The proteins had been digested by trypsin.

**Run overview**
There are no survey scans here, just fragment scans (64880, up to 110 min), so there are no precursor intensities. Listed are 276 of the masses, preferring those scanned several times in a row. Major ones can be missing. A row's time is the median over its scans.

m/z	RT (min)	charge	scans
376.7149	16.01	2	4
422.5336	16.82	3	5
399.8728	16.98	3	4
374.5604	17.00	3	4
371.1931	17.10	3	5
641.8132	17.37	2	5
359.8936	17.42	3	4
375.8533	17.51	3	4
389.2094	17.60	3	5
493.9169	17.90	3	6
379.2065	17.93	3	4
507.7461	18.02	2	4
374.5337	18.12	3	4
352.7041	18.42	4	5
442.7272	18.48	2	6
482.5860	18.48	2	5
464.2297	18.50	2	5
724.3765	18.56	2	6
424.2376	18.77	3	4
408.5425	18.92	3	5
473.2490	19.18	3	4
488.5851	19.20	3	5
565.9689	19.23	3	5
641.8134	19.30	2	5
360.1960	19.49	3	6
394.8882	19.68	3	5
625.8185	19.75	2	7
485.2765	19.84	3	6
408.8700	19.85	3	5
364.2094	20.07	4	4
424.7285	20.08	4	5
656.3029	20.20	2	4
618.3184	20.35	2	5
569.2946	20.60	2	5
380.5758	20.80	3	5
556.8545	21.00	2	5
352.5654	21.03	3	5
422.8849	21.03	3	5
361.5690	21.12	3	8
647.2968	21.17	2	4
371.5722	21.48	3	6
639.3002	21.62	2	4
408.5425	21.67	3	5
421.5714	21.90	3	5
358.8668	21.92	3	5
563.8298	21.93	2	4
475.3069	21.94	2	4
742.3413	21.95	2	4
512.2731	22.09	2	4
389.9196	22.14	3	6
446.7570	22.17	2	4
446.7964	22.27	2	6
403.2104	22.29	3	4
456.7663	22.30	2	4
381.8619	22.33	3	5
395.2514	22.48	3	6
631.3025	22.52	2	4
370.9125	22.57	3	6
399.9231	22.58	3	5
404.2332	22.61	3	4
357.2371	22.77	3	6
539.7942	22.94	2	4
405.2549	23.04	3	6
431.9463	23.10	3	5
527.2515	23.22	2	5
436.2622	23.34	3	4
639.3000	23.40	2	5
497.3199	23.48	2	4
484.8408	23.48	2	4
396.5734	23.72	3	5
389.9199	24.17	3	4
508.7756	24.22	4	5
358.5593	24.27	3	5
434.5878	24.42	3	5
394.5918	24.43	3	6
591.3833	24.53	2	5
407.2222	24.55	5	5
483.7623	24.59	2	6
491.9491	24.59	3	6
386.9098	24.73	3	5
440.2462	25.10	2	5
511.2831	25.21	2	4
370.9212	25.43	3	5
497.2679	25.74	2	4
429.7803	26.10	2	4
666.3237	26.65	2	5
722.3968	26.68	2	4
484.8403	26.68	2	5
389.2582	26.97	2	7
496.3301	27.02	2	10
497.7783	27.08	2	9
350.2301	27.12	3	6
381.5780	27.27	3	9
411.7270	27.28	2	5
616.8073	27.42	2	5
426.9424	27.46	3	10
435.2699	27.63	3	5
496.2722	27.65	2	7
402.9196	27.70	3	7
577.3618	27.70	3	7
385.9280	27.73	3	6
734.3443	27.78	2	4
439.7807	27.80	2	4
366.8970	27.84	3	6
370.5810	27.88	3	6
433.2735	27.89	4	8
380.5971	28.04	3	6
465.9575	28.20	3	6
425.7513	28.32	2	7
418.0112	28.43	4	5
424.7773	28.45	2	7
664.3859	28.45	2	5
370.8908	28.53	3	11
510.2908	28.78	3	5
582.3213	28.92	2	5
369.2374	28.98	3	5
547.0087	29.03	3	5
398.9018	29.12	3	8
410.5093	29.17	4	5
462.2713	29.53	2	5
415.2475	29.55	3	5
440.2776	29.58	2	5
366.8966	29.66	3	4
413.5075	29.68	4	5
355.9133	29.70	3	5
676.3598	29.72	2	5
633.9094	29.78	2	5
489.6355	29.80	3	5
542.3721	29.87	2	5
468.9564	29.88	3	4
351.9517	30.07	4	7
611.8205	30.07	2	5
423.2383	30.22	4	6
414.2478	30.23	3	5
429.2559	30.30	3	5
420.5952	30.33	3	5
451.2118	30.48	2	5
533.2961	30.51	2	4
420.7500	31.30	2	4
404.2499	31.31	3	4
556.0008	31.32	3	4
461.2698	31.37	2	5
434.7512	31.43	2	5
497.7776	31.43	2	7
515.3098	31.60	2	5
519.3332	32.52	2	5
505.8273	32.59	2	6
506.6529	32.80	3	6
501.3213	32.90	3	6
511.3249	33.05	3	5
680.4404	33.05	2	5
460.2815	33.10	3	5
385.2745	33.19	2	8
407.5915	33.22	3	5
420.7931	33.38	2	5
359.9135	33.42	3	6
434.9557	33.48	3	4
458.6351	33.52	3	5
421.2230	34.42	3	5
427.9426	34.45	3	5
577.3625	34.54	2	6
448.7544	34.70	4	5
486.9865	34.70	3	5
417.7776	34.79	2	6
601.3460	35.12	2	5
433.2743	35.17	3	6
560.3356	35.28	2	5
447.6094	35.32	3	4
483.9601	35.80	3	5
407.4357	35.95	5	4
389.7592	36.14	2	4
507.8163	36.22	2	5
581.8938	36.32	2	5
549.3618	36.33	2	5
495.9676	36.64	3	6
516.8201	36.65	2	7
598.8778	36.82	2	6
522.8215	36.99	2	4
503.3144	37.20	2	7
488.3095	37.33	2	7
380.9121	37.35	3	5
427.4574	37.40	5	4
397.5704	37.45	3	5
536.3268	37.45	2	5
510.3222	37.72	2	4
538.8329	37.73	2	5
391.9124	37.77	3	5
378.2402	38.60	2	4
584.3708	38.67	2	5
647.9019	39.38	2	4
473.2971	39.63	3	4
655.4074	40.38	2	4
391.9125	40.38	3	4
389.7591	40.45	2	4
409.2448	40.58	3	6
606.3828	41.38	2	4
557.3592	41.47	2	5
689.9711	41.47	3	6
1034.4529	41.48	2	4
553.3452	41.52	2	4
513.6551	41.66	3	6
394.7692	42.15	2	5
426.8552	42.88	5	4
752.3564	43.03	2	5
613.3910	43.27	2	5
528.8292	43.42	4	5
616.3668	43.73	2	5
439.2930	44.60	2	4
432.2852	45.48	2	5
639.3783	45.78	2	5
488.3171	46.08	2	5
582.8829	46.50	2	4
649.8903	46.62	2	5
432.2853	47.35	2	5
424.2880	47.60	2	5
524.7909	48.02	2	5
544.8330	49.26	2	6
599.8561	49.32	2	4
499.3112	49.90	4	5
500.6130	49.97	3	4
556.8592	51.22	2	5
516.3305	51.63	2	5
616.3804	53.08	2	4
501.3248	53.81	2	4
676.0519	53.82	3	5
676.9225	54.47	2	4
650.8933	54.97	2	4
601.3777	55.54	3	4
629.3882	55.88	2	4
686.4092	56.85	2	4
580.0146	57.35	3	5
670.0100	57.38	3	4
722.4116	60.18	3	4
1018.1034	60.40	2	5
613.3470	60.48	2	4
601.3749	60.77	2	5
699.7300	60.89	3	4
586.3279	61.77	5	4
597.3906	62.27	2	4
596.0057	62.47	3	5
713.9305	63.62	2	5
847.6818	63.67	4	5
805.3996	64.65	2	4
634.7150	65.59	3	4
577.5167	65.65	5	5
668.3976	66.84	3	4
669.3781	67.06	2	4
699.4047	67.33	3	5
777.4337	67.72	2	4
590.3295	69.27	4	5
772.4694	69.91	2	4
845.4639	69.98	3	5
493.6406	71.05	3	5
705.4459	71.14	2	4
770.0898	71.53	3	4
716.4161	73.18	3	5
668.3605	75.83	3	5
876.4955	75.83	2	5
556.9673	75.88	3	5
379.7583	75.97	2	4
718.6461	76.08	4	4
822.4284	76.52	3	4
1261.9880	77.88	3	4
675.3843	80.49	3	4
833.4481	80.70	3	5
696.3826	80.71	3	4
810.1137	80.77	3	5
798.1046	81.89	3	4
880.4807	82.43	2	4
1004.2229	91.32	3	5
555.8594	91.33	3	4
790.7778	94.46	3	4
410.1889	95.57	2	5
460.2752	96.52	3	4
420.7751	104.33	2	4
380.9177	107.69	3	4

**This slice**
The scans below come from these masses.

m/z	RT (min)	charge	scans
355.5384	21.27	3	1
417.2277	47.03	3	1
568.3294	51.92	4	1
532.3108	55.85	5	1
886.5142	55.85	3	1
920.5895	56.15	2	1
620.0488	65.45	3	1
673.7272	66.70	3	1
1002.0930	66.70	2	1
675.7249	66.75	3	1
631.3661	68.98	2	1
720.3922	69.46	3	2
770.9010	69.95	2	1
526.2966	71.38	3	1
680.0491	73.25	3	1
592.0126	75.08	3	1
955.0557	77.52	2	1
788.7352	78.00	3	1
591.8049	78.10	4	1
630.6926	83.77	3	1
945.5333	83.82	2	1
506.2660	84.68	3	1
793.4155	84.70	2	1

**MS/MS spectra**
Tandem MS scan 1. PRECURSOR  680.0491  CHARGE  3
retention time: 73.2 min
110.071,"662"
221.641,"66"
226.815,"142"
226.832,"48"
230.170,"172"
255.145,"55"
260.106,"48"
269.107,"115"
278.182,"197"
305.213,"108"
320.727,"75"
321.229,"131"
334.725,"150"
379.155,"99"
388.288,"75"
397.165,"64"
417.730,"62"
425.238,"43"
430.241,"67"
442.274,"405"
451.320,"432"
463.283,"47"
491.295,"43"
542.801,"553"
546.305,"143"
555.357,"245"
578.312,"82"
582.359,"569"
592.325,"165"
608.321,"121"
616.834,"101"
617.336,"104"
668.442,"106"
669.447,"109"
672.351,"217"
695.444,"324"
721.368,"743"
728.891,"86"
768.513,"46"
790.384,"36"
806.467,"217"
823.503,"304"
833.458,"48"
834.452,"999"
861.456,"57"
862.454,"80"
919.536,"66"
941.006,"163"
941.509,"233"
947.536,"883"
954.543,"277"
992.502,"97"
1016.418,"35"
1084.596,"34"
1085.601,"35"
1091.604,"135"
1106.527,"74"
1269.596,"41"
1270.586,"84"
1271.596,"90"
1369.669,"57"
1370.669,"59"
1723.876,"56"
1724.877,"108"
Fragment ions: y1 +K[TMTpro] 451.320; y2 +M 582.359; y3 +I 695.444; y4 +Q 823.503; y5 +M 954.543; y6 +H 1091.604; y6^2+ 546.305; b2 +[TMTpro]-GT 463.283; b3 +E 592.325; b4 +E 721.368; b5 +L 834.452; b6 +I 947.536; b7 +H 1084.596; b7^2+ 542.801; b8^2+ +M 608.321; b9^2+ +Q 672.351; b10^2+ +I 728.891; a6 919.536; int. MQ 260.106; int. HM 269.107; int. HMQ 397.165; Imm-H 110.071; cleaved tag 305.213; b7 M+1 1085.601
Proposed sequence: [TMTpro]-GTEELIHMQIMK[TMTpro] (99%)

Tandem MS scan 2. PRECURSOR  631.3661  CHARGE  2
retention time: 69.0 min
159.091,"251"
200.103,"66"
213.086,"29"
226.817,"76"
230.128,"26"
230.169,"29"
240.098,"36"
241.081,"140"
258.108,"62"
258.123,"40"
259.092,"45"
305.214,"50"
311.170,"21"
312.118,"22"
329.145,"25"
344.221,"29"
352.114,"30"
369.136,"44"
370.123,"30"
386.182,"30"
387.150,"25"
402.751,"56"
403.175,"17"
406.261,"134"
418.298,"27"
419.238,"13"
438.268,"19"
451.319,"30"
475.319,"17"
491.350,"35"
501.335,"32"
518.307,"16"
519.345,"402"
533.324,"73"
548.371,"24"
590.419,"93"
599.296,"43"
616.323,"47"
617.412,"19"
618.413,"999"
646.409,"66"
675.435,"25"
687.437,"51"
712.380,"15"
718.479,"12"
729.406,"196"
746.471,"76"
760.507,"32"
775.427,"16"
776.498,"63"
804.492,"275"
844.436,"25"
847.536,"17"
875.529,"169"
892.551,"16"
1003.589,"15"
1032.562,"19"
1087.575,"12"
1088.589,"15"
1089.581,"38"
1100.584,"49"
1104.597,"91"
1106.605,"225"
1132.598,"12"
Fragment ions: y5 616.323; y6 +I 729.406; y7 +D 844.436; b1 +[TMTpro]-I 418.298; b2 +D 533.324; b3 +I 646.409; y3-NH3 403.175; y5-NH3 599.296; y6-NH3 712.380; a3 618.413; int. PVN 311.170; cleaved tag 305.214
Proposed sequence: [TMTpro]-IDIPVNMR (90%)

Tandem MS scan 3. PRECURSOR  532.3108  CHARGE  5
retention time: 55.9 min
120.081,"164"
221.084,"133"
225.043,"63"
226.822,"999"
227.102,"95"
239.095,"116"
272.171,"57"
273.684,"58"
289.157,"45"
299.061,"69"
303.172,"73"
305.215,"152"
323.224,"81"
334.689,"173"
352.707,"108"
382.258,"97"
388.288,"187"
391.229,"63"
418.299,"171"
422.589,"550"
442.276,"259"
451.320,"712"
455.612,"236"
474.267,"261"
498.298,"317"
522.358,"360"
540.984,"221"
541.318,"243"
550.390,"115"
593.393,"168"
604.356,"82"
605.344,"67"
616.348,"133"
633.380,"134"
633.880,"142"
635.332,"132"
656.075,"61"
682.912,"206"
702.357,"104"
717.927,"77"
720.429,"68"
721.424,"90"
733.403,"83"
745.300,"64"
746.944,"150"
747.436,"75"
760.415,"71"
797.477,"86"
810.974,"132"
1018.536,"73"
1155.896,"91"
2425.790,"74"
Fragment ions: y1 +K[TMTpro] 451.320; y2 +A 522.358; y3 +A 593.393; b1 +[TMTpro]-H 442.276; b2^2+ +Y 303.172; b3^2+ +V 352.707; b5^2+ +EK[TMTpro] 633.380; b5^3+ 422.589; b6^2+ +V 682.912; b6^3+ 455.612; b7^2+ +Q 746.944; b7^3+ 498.298; b8^2+ +Q 810.974; b8^3+ 540.984; b10^3+ +PE 616.348; int. PE 227.102; Imm-F 120.081; cleaved tag 305.215; b8^3+ M+1 541.318; b5^2+ M+1 633.880
Proposed sequence: [TMTpro]-HYVEK[TMTpro]VQQPEFAAAK[TMTpro] (99%)

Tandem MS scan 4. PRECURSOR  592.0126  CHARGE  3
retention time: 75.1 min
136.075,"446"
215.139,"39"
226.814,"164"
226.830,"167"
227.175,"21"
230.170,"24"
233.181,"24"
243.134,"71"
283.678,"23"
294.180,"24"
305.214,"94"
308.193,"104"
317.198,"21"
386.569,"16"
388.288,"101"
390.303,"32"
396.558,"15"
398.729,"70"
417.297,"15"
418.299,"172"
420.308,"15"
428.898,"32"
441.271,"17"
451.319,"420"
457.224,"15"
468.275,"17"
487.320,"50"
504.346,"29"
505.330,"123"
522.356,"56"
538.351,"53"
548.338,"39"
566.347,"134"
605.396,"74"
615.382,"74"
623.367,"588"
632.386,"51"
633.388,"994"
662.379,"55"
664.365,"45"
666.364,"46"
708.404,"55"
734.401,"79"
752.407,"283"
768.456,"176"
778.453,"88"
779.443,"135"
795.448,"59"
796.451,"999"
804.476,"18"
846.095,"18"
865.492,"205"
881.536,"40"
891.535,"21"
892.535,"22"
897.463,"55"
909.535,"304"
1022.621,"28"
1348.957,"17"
Fragment ions: y1 +K[TMTpro] 451.319; y2 +D 566.347; y2^2+ 283.678; y3 +G 623.367; y4 +E 752.407; y5 +L 865.492; b1 +[TMTpro]-L 418.299; b2 +S 505.330; b3 +Q 633.388; b4 +Y 796.451; b5 +I 909.535; b6 +L 1022.621; y2-H2O 548.338; y4-H2O 734.401; b2-H2O 487.320; b3-H2O 615.382; a1 390.303; a3 605.396; a4 768.456; a5 881.536; int. LE-CO 215.139; int. IL 227.175; int. LE 243.134; Imm-Y 136.075; cleaved tag 305.214
Proposed sequence: [TMTpro]-LSQYILEGDK[TMTpro] (99%)

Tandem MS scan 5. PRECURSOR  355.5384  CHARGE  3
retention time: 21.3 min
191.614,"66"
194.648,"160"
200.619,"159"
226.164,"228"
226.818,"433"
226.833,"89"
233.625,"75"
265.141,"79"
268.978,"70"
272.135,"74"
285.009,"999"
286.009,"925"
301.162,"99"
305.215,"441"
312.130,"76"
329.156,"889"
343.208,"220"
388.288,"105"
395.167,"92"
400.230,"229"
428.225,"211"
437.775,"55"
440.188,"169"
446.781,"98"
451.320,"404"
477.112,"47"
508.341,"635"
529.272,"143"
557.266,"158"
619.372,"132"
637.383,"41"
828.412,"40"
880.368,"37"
Fragment ions: y1 +K[TMTpro] 451.320; y1^2+ 226.164; y2 +G 508.341; y3 +E 637.383; y5^2+ +RV 446.781; b3 +GDR 329.156; b4 +V 428.225; b5 +E 557.266; y3-H2O 619.372; y5-H2O^2+ 437.775; b3-NH3 312.130; a3 301.162; a4 400.230; a5 529.272; cleaved tag 305.215
Proposed sequence: GDRVEGK[TMTpro] (99%)

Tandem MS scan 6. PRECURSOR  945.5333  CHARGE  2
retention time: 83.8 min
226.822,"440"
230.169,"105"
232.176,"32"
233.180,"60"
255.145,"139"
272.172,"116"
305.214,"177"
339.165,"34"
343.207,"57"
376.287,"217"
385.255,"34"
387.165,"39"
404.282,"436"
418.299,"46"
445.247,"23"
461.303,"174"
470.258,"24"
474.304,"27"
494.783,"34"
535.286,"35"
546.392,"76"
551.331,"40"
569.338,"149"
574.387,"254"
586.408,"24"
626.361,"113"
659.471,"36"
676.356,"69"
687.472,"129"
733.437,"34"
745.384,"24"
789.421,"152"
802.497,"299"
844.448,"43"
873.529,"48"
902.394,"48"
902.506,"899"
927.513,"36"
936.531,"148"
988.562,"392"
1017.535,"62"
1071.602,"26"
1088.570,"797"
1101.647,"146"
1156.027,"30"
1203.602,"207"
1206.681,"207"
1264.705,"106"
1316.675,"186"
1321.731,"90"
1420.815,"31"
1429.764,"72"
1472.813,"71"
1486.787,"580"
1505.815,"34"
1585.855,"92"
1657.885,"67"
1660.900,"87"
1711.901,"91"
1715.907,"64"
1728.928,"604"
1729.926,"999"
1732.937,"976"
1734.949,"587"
Fragment ions: y2 +PR 272.172; y3 +I 385.255; y5 +PS 569.338; y6 +G 626.361; y7 +Y 789.421; y8 +I 902.506; y9 +D 1017.535; y10 +A 1088.570; y11 +D 1203.602; y12 +L 1316.675; y13 +L 1429.764; y14 +G 1486.787; b1 +[TMTpro]-V 404.282; b2 +G 461.303; b3 +L 574.387; b4 +L 687.472; b5 +D 802.497; b6 +A 873.529; b7 +D 988.562; b8 +I 1101.647; b9 +Y 1264.705; b10 +G 1321.731; b12 +PS 1505.815; y2-NH3 255.145; y5-H2O 551.331; a1 376.287; a3 546.392; a4 659.471; prec-H2O^2+ 936.531; cleaved tag 305.214
Proposed sequence: [TMTpro]-VGLLDADIYGPSIPR (99%)

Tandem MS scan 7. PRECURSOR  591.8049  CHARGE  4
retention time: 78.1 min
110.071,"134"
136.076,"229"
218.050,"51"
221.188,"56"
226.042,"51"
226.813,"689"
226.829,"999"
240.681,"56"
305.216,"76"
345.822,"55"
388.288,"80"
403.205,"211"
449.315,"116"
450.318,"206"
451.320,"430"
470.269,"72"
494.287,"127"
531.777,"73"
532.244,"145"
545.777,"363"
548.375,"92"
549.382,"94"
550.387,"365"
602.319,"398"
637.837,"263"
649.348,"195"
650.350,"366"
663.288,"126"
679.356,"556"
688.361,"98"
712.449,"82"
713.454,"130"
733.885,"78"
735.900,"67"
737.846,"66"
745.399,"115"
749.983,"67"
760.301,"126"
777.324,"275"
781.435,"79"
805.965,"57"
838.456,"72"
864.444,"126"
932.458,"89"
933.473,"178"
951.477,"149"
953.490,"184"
Fragment ions: y3 +NNR 403.205; y4 +E 532.244; y5 +M 663.288; y6 +N 777.324; b4 781.435; b5 +G 838.456; b6 +D 953.490; b7^2+ +H 545.777; b8^2+ +L 602.319; b9^2+ +A 637.837; b10^2+ +T 688.361; y6-NH3 760.301; b10-H2O^2+ 679.356; b11-H2O^2+ 735.900; Imm-H 110.071; cleaved tag 305.216
Proposed sequence: [TMTpro]-LTFDGDHLATIVNMENNR (99%)

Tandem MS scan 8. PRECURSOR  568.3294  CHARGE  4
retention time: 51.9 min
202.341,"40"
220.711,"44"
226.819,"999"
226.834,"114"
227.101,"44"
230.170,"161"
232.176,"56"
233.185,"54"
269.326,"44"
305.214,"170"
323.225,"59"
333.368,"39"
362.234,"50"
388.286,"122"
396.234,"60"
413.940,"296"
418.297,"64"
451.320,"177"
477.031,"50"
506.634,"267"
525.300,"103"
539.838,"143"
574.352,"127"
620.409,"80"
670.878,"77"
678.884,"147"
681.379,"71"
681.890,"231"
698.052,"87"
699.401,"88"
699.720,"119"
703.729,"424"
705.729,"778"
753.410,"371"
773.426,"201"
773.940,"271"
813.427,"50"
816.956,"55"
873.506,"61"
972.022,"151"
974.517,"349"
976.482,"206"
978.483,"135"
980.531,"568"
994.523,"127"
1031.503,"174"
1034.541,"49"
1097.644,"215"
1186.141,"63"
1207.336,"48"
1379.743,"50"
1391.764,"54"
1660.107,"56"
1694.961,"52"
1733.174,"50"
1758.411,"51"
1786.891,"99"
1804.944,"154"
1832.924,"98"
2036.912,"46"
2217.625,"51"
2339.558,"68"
Fragment ions: y5^2+ 620.409; y5^3+ 413.940; y7^3+ +YD 506.634; y8^2+ +D 816.956; y9^2+ +L 873.506; b1 +[TMTpro]-G 362.234; b2 +Y 525.300; b4 +LD 753.410; b6 +YD 1031.503; b10^3+ 699.401; cleaved tag 305.214
Proposed sequence: [TMTpro]-GYLDYDAK[TMTpro]K[TMTpro]ER (99%)

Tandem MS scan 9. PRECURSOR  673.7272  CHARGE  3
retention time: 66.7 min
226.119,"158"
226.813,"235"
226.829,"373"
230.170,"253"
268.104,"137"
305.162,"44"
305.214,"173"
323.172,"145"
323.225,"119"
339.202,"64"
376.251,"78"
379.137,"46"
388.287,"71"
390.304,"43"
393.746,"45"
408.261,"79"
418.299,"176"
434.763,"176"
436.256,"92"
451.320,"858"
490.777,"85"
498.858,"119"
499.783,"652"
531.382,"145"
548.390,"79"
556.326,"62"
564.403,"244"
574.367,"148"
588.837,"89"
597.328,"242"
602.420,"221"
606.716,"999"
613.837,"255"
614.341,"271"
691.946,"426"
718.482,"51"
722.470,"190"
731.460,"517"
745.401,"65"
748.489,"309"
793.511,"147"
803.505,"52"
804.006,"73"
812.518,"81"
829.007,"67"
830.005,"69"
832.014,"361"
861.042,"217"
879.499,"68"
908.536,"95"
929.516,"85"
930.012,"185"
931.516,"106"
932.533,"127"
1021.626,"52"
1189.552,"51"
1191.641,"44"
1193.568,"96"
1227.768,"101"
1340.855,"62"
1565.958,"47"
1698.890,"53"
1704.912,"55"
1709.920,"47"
Fragment ions: y1 +K[TMTpro] 451.320; y2 +I 564.403; y4 +SA 722.470; y5 +A 793.511; y6 +D 908.536; y7 +L 1021.626; b1 +[TMTpro]-L 418.299; b2 +L 531.382; b3 +A 602.420; b4 +E 731.460; b6^2+ +H[Oxidation]N 499.783; b7^2+ +L 556.326; b8^2+ +D 613.837; b6-H2O^2+ 490.777; a1 390.304; cleaved tag 305.214; b8^2+ M+1 614.341
Proposed sequence: [TMTpro]-LLAEH[Oxidation]NLDASAIK[TMTpro] (55%)

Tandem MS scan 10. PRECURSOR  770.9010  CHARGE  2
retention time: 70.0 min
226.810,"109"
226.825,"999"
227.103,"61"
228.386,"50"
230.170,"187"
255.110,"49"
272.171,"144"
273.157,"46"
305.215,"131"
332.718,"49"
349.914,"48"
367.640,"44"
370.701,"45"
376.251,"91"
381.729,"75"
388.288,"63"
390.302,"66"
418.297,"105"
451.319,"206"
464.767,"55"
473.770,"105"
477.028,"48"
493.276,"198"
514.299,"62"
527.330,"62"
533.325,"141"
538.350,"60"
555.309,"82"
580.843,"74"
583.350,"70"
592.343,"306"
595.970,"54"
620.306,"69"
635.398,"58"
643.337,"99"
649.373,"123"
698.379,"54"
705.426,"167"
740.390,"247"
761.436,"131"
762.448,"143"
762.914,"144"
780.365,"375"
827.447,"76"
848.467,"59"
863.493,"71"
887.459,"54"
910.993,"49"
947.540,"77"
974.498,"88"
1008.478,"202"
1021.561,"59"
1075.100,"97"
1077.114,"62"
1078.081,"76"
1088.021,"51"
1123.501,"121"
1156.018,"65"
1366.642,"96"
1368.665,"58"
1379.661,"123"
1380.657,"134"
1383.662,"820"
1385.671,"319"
Fragment ions: y7 780.365; y9 +LD 1008.478; y10 +D 1123.501; b1 +[TMTpro]-L 418.297; b2 +D 533.325; b4 +LD 761.436; b5 +S 848.467; b6 +V 947.540; a1 390.302; cleaved tag 305.215
Proposed sequence: [TMTpro]-LDLDSVMSSNR (99%)

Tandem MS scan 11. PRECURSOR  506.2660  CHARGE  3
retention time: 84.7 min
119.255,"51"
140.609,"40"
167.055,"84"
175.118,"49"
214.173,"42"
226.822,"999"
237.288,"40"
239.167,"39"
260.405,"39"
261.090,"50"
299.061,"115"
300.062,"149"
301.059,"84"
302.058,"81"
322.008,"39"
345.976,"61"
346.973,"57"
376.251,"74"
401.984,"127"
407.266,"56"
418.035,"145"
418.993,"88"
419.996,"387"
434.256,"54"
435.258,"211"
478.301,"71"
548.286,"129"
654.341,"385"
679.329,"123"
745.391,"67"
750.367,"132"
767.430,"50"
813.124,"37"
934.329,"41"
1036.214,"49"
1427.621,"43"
Fragment ions: y1 +R 175.118; y4 +EMI 548.286; y5 +M 679.329; y6 +A 750.367; b1 +[TMTpro]-A 376.251; b3 +YD 654.341; b4 +L 767.430
Proposed sequence: [TMTpro]-AYDLAMEMIR (99%)

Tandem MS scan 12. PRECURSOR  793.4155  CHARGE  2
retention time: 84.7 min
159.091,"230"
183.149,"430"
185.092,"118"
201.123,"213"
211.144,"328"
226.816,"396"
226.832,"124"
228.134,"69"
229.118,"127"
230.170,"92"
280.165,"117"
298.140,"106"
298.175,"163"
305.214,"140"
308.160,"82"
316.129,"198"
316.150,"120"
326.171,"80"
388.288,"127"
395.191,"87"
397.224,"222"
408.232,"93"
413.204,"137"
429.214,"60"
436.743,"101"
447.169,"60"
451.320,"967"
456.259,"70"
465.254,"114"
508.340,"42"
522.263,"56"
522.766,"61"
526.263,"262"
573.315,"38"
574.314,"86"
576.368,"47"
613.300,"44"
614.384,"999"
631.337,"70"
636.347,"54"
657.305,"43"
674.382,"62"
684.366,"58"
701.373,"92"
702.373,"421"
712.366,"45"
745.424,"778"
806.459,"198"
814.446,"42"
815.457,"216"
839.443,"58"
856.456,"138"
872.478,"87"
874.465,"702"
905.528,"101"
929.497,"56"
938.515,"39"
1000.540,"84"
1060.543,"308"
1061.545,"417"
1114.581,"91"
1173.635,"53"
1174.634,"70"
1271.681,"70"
Fragment ions: y1 +K[TMTpro] 451.320; y2 +Y 614.384; y3 +M 745.424; y4 +E 874.465; y5 +W 1060.543; y6 +L 1173.635; b2 +DL 229.118; b3 +S 316.150; b4 +P 413.204; b6 +LW 712.366; y4-H2O 856.456; y5-NH3^2+ 522.263; b3-H2O 298.140; b4-H2O 395.191; a2 201.123; int. PL-CO 183.149; int. SP 185.092; int. PL 211.144; int. LSP-H2O 280.165; int. LSP 298.175; int. WE 316.129; int. PLW 397.224; int. LWE 429.214; int. WEM 447.169; int. PLWE 526.263; int. PLWEM 657.305; Imm-W 159.091; cleaved tag 305.214; y5-NH3^2+ M+1 522.766; y6 M+1 1174.634
Proposed sequence: DLSPLWEMYK[TMTpro] (99%)

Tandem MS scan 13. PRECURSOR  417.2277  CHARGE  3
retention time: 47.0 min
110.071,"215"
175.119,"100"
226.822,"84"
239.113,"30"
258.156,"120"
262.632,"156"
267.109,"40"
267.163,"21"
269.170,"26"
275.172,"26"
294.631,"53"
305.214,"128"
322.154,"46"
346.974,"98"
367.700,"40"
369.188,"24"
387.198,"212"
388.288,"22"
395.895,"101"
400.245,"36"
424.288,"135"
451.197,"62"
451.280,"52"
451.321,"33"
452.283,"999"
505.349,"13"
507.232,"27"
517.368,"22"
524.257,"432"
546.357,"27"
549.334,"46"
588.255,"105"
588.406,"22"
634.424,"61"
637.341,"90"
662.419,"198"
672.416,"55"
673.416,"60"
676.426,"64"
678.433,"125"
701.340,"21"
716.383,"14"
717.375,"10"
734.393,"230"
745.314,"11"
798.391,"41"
Fragment ions: y1 +R 175.119; y2 +M[Oxidation] 322.154; y3 +E 451.197; y4 +H 588.255; y4^2+ 294.631; y5 +L 701.340; y6 +P 798.391; b1 +[TMTpro]-F 452.283; b2 +P 549.334; b3 +L 662.419; b4^2+ +H 400.245; y2-CH4SO 258.156; y3-CH4SO 387.198; y4-CH4SO 524.257; y4-CH4SO^2+ 262.632; y5-CH4SO 637.341; y6-CH4SO 734.393; a1 424.288; a3 634.424; prec-CH4SO^3+ 395.895; int. HE-CO 239.113; int. HE 267.109; Imm-H 110.071; cleaved tag 305.214
Proposed sequence: [TMTpro]-FPLHEM[Oxidation]R (99%)

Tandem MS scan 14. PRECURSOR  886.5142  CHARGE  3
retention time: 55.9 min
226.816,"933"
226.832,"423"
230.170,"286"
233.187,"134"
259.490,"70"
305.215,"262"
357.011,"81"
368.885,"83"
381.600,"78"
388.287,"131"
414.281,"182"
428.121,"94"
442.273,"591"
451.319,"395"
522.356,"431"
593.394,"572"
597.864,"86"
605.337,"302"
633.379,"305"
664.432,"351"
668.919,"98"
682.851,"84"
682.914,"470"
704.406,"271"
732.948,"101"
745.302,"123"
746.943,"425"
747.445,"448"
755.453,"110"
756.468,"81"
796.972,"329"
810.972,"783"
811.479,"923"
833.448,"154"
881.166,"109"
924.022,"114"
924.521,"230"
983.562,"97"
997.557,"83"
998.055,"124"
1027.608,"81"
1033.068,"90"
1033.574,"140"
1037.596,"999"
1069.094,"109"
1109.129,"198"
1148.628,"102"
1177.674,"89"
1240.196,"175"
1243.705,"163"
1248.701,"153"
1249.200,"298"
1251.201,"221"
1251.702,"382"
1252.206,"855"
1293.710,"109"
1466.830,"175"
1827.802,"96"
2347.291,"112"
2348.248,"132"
The same neutral mass as scan 3, at another charge and at about the same time. The peaks in common include scan 3's b1, b5^2+, b6^2+, b7^2+, b8^2+, y1, y2 and y3.
Fragment ions: y1 +K[TMTpro] 451.319; y2 +A 522.356; y3 +A 593.394; y4 +A 664.432; y7 +PEF 1037.596; y9 +QQ 1293.710; b1 +[TMTpro]-H 442.273; b2 +Y 605.337; b3 +V 704.406; b4 +E 833.448; b5^2+ +K[TMTpro] 633.379; b6^2+ +V 682.914; b7^2+ +Q 746.943; b8^2+ +Q 810.972; b10^2+ +PE 924.022; b11^2+ +F 997.557; b12^2+ +A 1033.068; y8-NH3 1148.628; a1 414.281; cleaved tag 305.215; b7^2+ M+1 747.445; b8^2+ M+1 811.479; b10^2+ M+1 924.521; b11^2+ M+1 998.055; b12^2+ M+1 1033.574
Proposed sequence: [TMTpro]-HYVEK[TMTpro]VQQPEFAAAK[TMTpro] (99%)

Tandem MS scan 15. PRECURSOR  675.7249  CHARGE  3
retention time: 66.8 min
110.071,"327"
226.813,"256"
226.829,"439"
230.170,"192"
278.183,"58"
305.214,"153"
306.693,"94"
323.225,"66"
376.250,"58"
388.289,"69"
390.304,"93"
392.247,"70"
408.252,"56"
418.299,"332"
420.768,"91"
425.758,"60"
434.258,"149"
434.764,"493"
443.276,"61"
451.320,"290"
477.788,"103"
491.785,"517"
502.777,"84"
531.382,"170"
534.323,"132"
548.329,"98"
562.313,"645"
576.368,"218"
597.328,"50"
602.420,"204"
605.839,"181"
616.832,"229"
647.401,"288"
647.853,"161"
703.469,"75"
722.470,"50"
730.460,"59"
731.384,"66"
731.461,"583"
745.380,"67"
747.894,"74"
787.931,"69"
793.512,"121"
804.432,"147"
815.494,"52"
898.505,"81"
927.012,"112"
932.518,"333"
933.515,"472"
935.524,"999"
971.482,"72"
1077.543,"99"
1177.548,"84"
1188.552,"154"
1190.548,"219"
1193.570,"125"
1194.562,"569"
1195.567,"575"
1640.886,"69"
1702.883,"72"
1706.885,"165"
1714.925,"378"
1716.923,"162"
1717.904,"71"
Fragment ions: y1 +K[TMTpro] 451.320; y4 +SAI 722.470; y5 +A 793.512; y9^2+ 647.853; y11^2+ +AE 747.894; y12^2+ +L 804.432; b1 +[TMTpro]-L 418.299; b2 +L 531.382; b3 +A 602.420; b4 +E 731.461; b5^2+ +H 434.764; b6^2+ +N 491.785; b7^2+ +L 548.329; b8^2+ +D[Cation:Na] 616.832; b11^2+ +ASA 731.384; b12^2+ +I 787.931; b5-H2O^2+ 425.758; a1 390.304; a4 703.469; Imm-H 110.071; cleaved tag 305.214
Proposed sequence: [TMTpro]-LLAEHNLDASAIK[TMTpro] + a sodium ion in place of a proton (+21.982 Da) (site open) (90%)

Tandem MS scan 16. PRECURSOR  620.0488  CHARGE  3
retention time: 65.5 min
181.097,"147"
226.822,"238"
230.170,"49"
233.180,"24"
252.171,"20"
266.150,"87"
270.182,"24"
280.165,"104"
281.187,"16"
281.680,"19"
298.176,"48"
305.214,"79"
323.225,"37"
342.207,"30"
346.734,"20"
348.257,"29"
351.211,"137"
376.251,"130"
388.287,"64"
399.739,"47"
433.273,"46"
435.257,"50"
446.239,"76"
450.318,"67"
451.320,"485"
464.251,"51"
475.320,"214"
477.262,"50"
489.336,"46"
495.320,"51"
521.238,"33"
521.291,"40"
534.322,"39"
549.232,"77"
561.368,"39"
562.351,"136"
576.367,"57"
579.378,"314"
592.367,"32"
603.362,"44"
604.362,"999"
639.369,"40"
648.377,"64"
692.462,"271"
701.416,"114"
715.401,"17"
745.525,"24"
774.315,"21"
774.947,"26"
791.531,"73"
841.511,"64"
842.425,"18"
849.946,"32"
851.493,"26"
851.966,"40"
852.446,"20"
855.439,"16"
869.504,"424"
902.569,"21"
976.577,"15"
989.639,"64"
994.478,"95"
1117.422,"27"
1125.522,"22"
Fragment ions: y1 +K[TMTpro] 451.320; y2 +Q 579.378; y3 +L 692.462; y3^2+ 346.734; y4 +V 791.531; y6 +PT 989.639; y6^2+ 495.320; b1 +[TMTpro]-A 376.251; b2 +V 475.320; b3 +E 604.362; b4 +P 701.416; b6 +PA 869.504; y2-H2O 561.368; y2-NH3 562.351; y2-NH3^2+ 281.680; b6-H2O 851.493; a1 348.257; a3 576.367; a6 841.511; int. PPA 266.150; int. PTV-H2O 280.165; int. PTV 298.176; int. PPAPT 464.251; cleaved tag 305.214
Proposed sequence: [TMTpro]-AVEPPAPTVLQK[TMTpro] (99%)

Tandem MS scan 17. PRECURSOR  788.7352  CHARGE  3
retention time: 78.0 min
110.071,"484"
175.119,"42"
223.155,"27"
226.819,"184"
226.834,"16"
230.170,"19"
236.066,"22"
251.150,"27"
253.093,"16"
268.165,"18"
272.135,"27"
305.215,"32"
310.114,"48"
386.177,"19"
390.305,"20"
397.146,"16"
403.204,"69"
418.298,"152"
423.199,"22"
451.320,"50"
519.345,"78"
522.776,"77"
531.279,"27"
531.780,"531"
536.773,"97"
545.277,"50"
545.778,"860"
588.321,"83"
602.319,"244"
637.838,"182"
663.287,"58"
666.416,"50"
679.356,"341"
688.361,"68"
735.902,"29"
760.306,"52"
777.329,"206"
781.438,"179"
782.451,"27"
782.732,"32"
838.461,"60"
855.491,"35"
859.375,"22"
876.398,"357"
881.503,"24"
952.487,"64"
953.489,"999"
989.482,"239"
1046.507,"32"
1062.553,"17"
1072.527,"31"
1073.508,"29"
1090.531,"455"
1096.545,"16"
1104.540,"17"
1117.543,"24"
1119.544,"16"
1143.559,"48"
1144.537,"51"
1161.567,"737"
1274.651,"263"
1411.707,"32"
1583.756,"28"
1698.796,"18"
Same neutral mass as scan 7, at another charge and at about the same time. The peaks in common include that scan's b6, b7^2+, b8^2+, b9^2+, b10^2+, y3, y5 and y6.
Fragment ions: y1 +R 175.119; y3 +NN 403.204; y5 +ME 663.287; y6 +N 777.329; y7 +V 876.398; y8 +I 989.482; y10 +AT 1161.567; y12 +HL 1411.707; y14 +GD 1583.756; y15 +D 1698.796; b1 +[TMTpro]-L 418.298; b2 +T 519.345; b3 +F 666.416; b4 +D 781.438; b5 +G 838.461; b6 +D 953.489; b7^2+ +H 545.778; b8^2+ +L 602.319; b9^2+ +A 637.838; b10^2+ +T 688.361; y2-NH3 272.135; y3-NH3 386.177; y6-NH3 760.306; y7-NH3 859.375; y9-NH3 1073.508; y10-H2O 1143.559; y10-NH3 1144.537; b7-H2O 1072.527; b7-H2O^2+ 536.773; b10-H2O^2+ 679.356; b11-H2O^2+ 735.902; a1 390.305; prec-H2O^3+ 782.732; int. HL-CO 223.155; int. HL 251.150; int. DH 253.093; int. GDH 310.114; int. GDHL 423.199; Imm-H 110.071; cleaved tag 305.215
Proposed sequence: [TMTpro]-LTFDGDHLATIVNMENNR (99%)

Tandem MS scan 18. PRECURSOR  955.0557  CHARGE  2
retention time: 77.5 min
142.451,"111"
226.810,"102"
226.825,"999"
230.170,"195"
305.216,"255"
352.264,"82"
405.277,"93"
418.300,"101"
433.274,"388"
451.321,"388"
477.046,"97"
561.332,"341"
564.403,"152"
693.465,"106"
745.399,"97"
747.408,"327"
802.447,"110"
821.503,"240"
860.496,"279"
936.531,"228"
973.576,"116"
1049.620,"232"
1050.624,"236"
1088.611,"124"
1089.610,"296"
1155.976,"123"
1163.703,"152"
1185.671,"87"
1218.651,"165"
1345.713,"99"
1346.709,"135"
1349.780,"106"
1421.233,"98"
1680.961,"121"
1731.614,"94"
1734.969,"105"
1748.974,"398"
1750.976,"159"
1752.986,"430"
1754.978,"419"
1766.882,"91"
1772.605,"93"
Fragment ions: y1 +K[TMTpro] 451.321; y2 +L 564.403; y4 +EQ 821.503; y5 +D 936.531; y6 +L 1049.620; b1 +[TMTpro]-Q 433.274; b2 +Q 561.332; b3 +W 747.408; b4 +L 860.496; b5 +L 973.576; b6 +D 1088.611; b8 +EQ 1345.713; a1 405.277; cleaved tag 305.216; y6 M+1 1050.624; b8 M+1 1346.709
Proposed sequence: [TMTpro]-QQWLLDEQLK[TMTpro] (99%)

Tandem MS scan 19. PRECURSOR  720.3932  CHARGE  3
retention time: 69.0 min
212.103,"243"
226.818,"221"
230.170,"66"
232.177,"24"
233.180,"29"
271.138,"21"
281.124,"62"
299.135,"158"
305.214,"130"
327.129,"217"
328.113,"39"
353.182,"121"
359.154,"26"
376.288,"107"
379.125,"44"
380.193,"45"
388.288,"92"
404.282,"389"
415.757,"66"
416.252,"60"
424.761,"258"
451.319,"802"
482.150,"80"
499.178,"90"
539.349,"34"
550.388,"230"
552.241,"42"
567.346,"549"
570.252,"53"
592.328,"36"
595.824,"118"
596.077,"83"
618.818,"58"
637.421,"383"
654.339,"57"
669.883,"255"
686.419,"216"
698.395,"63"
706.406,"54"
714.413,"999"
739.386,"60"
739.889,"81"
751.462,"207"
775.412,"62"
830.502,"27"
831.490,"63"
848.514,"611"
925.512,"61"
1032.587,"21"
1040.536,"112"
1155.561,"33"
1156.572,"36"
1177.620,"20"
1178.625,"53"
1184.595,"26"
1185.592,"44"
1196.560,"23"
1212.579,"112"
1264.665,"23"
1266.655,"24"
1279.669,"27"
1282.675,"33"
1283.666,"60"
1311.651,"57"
Fragment ions: y1 +K[TMTpro] 451.319; y2 +V 550.388; y3 +S 637.421; y4 +N 751.462; y5 +P 848.514; y5^2+ 424.761; b1 +[TMTpro]-V 404.282; b2 +Y 567.346; b3 +F 714.413; b5 +PN 925.512; b6 +D 1040.536; b7 +N[Deamidated] 1155.561; b8 +G 1212.579; b9 +V 1311.651; y5-H2O 830.502; y5-NH3 831.490; y5-H2O^2+ 415.757; y5-NH3^2+ 416.252; a1 376.288; a2 539.349; a3 686.419; a8 1184.595; a9 1283.666; int. PN 212.103; int. PNS-H2O 281.124; int. PNS 299.135; int. PND 327.129; int. PNDN[Deamidated]G 499.178; cleaved tag 305.214; b7 M+1 1156.572
Proposed sequence: [TMTpro]-VYFPNDN[Deamidated]GVPNSVK[TMTpro] (99%)

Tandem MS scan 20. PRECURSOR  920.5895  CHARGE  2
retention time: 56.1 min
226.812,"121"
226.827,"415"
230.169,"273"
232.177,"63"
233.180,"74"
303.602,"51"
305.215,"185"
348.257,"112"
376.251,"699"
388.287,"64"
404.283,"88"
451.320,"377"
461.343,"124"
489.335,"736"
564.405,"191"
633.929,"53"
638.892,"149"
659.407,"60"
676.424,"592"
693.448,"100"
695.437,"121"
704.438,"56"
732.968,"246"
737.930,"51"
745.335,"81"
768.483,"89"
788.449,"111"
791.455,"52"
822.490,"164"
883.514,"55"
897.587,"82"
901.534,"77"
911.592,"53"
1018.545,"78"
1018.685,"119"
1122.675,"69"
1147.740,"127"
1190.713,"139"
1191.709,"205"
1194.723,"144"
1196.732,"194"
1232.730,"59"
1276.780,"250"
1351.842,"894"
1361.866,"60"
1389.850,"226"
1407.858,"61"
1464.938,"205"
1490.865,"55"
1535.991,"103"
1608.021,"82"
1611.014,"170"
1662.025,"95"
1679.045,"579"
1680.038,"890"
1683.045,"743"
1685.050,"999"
Fragment ions: y1 +K[TMTpro] 451.320; y2 +I 564.405; y3 +E 693.448; y4 +E 822.490; y6 +PK[TMTpro] 1351.842; y6^2+ 676.424; y7 +L 1464.938; y7^2+ 732.968; b1 +[TMTpro]-A 376.251; b2 +L 489.335; b4 +PK[TMTpro] 1018.685; b5 +E 1147.740; b6 +E 1276.780; b6^2+ 638.892; b7 +I 1389.850; b7^2+ 695.437; a1 348.257; a2 461.343; a7 1361.866; prec-H2O^2+ 911.592; int. PK[TMTpro]E 659.407; int. PK[TMTpro]EE 788.449; int. PK[TMTpro]EEI 901.534; cleaved tag 305.215
Proposed sequence: [TMTpro]-ALPK[TMTpro]EEIK[TMTpro] (99%)

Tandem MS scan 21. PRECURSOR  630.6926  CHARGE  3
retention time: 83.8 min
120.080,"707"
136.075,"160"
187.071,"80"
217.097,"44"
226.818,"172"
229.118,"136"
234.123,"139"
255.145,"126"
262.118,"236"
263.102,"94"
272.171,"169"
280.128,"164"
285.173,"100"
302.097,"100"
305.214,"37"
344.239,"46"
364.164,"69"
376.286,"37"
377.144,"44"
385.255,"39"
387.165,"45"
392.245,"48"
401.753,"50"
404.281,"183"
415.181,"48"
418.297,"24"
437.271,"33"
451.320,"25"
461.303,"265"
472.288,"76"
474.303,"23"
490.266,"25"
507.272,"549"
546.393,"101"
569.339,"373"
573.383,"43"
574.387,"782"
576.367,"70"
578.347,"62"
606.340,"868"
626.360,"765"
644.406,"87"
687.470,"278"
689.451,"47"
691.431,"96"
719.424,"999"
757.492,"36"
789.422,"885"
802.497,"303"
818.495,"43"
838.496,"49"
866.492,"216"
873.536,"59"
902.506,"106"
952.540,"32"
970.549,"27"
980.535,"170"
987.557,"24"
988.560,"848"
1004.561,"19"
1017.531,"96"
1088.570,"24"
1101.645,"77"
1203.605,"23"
The same neutral mass as scan 6, at another charge and at about the same time. The peaks in common include scan 6's y3, y5, y6, y7, y8, y9, y10 and y11.
Fragment ions: y2 +PR 272.171; y3 +I 385.255; y4 +S 472.288; y5 +P 569.339; y5^2+ 285.173; y6 +G 626.360; y7 +Y 789.422; y8 +I 902.506; y9 +D 1017.531; y10 +A 1088.570; y11 +D 1203.605; b1 +[TMTpro]-V 404.281; b2 +G 461.303; b3 +L 574.387; b4 +L 687.470; b5 +D 802.497; b6 +A 873.536; b7 +D 988.560; b8 +I 1101.645; y2-NH3 255.145; b7-H2O 970.549; a1 376.286; a3 546.393; int. DA 187.071; int. LD 229.118; int. DAD 302.097; int. LDAD 415.181; Imm-Y 136.075; cleaved tag 305.214
Proposed sequence: [TMTpro]-VGLLDADIYGPSIPR (99%)
Probable co-eluting peptide: [TMTpro]-LTGLEGEQLGIVSLR (3+, m/z 630.37): y4 474.303; b3 576.367; y6 644.406; b4 689.451; y7 757.492; b5 818.495; b7 1004.561

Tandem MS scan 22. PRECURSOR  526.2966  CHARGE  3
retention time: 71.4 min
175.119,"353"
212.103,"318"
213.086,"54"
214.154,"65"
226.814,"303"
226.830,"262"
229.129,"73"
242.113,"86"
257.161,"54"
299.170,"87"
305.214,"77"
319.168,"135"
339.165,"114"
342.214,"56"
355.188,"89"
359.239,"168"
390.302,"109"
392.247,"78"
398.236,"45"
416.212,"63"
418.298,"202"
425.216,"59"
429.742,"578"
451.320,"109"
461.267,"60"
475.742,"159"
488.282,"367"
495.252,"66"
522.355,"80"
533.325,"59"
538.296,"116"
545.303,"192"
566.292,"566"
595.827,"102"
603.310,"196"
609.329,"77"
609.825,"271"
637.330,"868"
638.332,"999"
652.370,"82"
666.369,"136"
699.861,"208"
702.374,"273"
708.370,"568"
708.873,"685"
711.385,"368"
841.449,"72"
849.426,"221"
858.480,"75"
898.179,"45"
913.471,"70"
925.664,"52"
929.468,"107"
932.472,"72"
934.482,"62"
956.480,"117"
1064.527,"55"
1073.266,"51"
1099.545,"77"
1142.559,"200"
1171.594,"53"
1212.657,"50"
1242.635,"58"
Fragment ions: y1 +R 175.119; y3 +LA 359.239; y4 +E 488.282; y5 +D 603.310; y6 +V 702.374; y7 +R 858.480; y7^2+ 429.742; b1 +[TMTpro]-L 418.298; b6^2+ 545.303; b7^2+ +E 609.825; b8^2+ +L 666.369; y2-NH3 229.129; y3-NH3 342.214; y7-NH3 841.449; y8-NH3 956.480; y9-NH3 1142.559; a1 390.302; cleaved tag 305.214
Proposed sequence: [TMTpro]-LWDRVDELAR (99%)

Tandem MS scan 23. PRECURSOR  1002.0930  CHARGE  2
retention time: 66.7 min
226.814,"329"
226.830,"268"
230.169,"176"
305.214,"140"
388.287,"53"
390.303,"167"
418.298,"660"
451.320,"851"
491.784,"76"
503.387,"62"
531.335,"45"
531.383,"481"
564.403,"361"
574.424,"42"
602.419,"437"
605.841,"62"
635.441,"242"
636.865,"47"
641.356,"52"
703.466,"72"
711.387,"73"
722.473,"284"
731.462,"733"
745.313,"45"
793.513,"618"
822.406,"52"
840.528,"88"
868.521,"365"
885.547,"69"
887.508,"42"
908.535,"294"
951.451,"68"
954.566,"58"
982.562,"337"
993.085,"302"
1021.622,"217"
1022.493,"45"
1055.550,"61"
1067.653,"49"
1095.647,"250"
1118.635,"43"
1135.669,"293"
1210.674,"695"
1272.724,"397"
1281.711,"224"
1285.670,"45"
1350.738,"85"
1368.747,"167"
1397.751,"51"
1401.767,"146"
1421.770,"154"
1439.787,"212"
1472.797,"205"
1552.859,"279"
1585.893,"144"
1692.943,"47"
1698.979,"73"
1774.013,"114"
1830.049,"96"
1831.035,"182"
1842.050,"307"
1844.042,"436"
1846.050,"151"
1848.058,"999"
Compared with scan 15, this peptide measures about 21.98 Da lighter. Recurring here: that scan's b1, b2, b3, b4, b6^2+, y1, y4 and y5. Shifted by that mass, divided by the ion's charge: scan 15's b8^2+ to 605.841, y9^2+ to 636.865.
Fragment ions: y1 +K[TMTpro] 451.320; y2 +I 564.403; y3 +A 635.441; y4 +S 722.473; y5 +A 793.513; y6 +D 908.535; y7 +L 1021.622; y8 +N 1135.669; y9 +H 1272.724; y9^2+ 636.865; y10 +E 1401.767; y11 +A 1472.797; y12 +L 1585.893; b1 +[TMTpro]-L 418.298; b2 +L 531.383; b3 +A 602.419; b4 +E 731.462; b5 +H 868.521; b6 +N 982.562; b6^2+ 491.784; b7 +L 1095.647; b8 +D 1210.674; b8^2+ 605.841; b9 +A 1281.711; b9^2+ 641.356; b10 +S 1368.747; b11 +A 1439.787; b12 +I 1552.859; y8-NH3 1118.635; b10-H2O 1350.738; b11-H2O 1421.770; b11-H2O^2+ 711.387; a1 390.303; a2 503.387; a3 574.424; a4 703.466; a5 840.528; a6 954.566; a7 1067.653; prec-H2O^2+ 993.085; cleaved tag 305.214
Proposed sequence: [TMTpro]-LLAEHNLDASAIK[TMTpro] (99%)

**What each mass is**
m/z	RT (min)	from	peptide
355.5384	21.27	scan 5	GDRVEGK[TMTpro]
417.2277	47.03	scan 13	[TMTpro]-FPLHEM[Oxidation]R
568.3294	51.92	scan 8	[TMTpro]-GYLDYDAK[TMTpro]K[TMTpro]ER
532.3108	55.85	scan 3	[TMTpro]-HYVEK[TMTpro]VQQPEFAAAK[TMTpro]
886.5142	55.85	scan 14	[TMTpro]-HYVEK[TMTpro]VQQPEFAAAK[TMTpro]
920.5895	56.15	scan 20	[TMTpro]-ALPK[TMTpro]EEIK[TMTpro]
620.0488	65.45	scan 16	[TMTpro]-AVEPPAPTVLQK[TMTpro]
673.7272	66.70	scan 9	[TMTpro]-LLAEH[Oxidation]NLDASAIK[TMTpro] (uncertain)
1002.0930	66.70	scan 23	[TMTpro]-LLAEHNLDASAIK[TMTpro]
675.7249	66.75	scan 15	[TMTpro]-LLAEHNLDASAIK[TMTpro] with a sodium ion in place of a proton (+21.982 Da) (unlocalised)
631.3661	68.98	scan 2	[TMTpro]-IDIPVNMR
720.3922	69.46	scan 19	[TMTpro]-VYFPNDN[Deamidated]GVPNSVK[TMTpro]
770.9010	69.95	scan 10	[TMTpro]-LDLDSVMSSNR
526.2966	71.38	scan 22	[TMTpro]-LWDRVDELAR
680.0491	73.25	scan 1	[TMTpro]-GTEELIHMQIMK[TMTpro]
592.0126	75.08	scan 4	[TMTpro]-LSQYILEGDK[TMTpro]
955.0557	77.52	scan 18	[TMTpro]-QQWLLDEQLK[TMTpro]
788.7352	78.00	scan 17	[TMTpro]-LTFDGDHLATIVNMENNR
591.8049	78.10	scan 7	[TMTpro]-LTFDGDHLATIVNMENNR
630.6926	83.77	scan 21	[TMTpro]-VGLLDADIYGPSIPR
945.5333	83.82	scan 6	[TMTpro]-VGLLDADIYGPSIPR
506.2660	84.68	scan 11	[TMTpro]-AYDLAMEMIR
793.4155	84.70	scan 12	DLSPLWEMYK[TMTpro]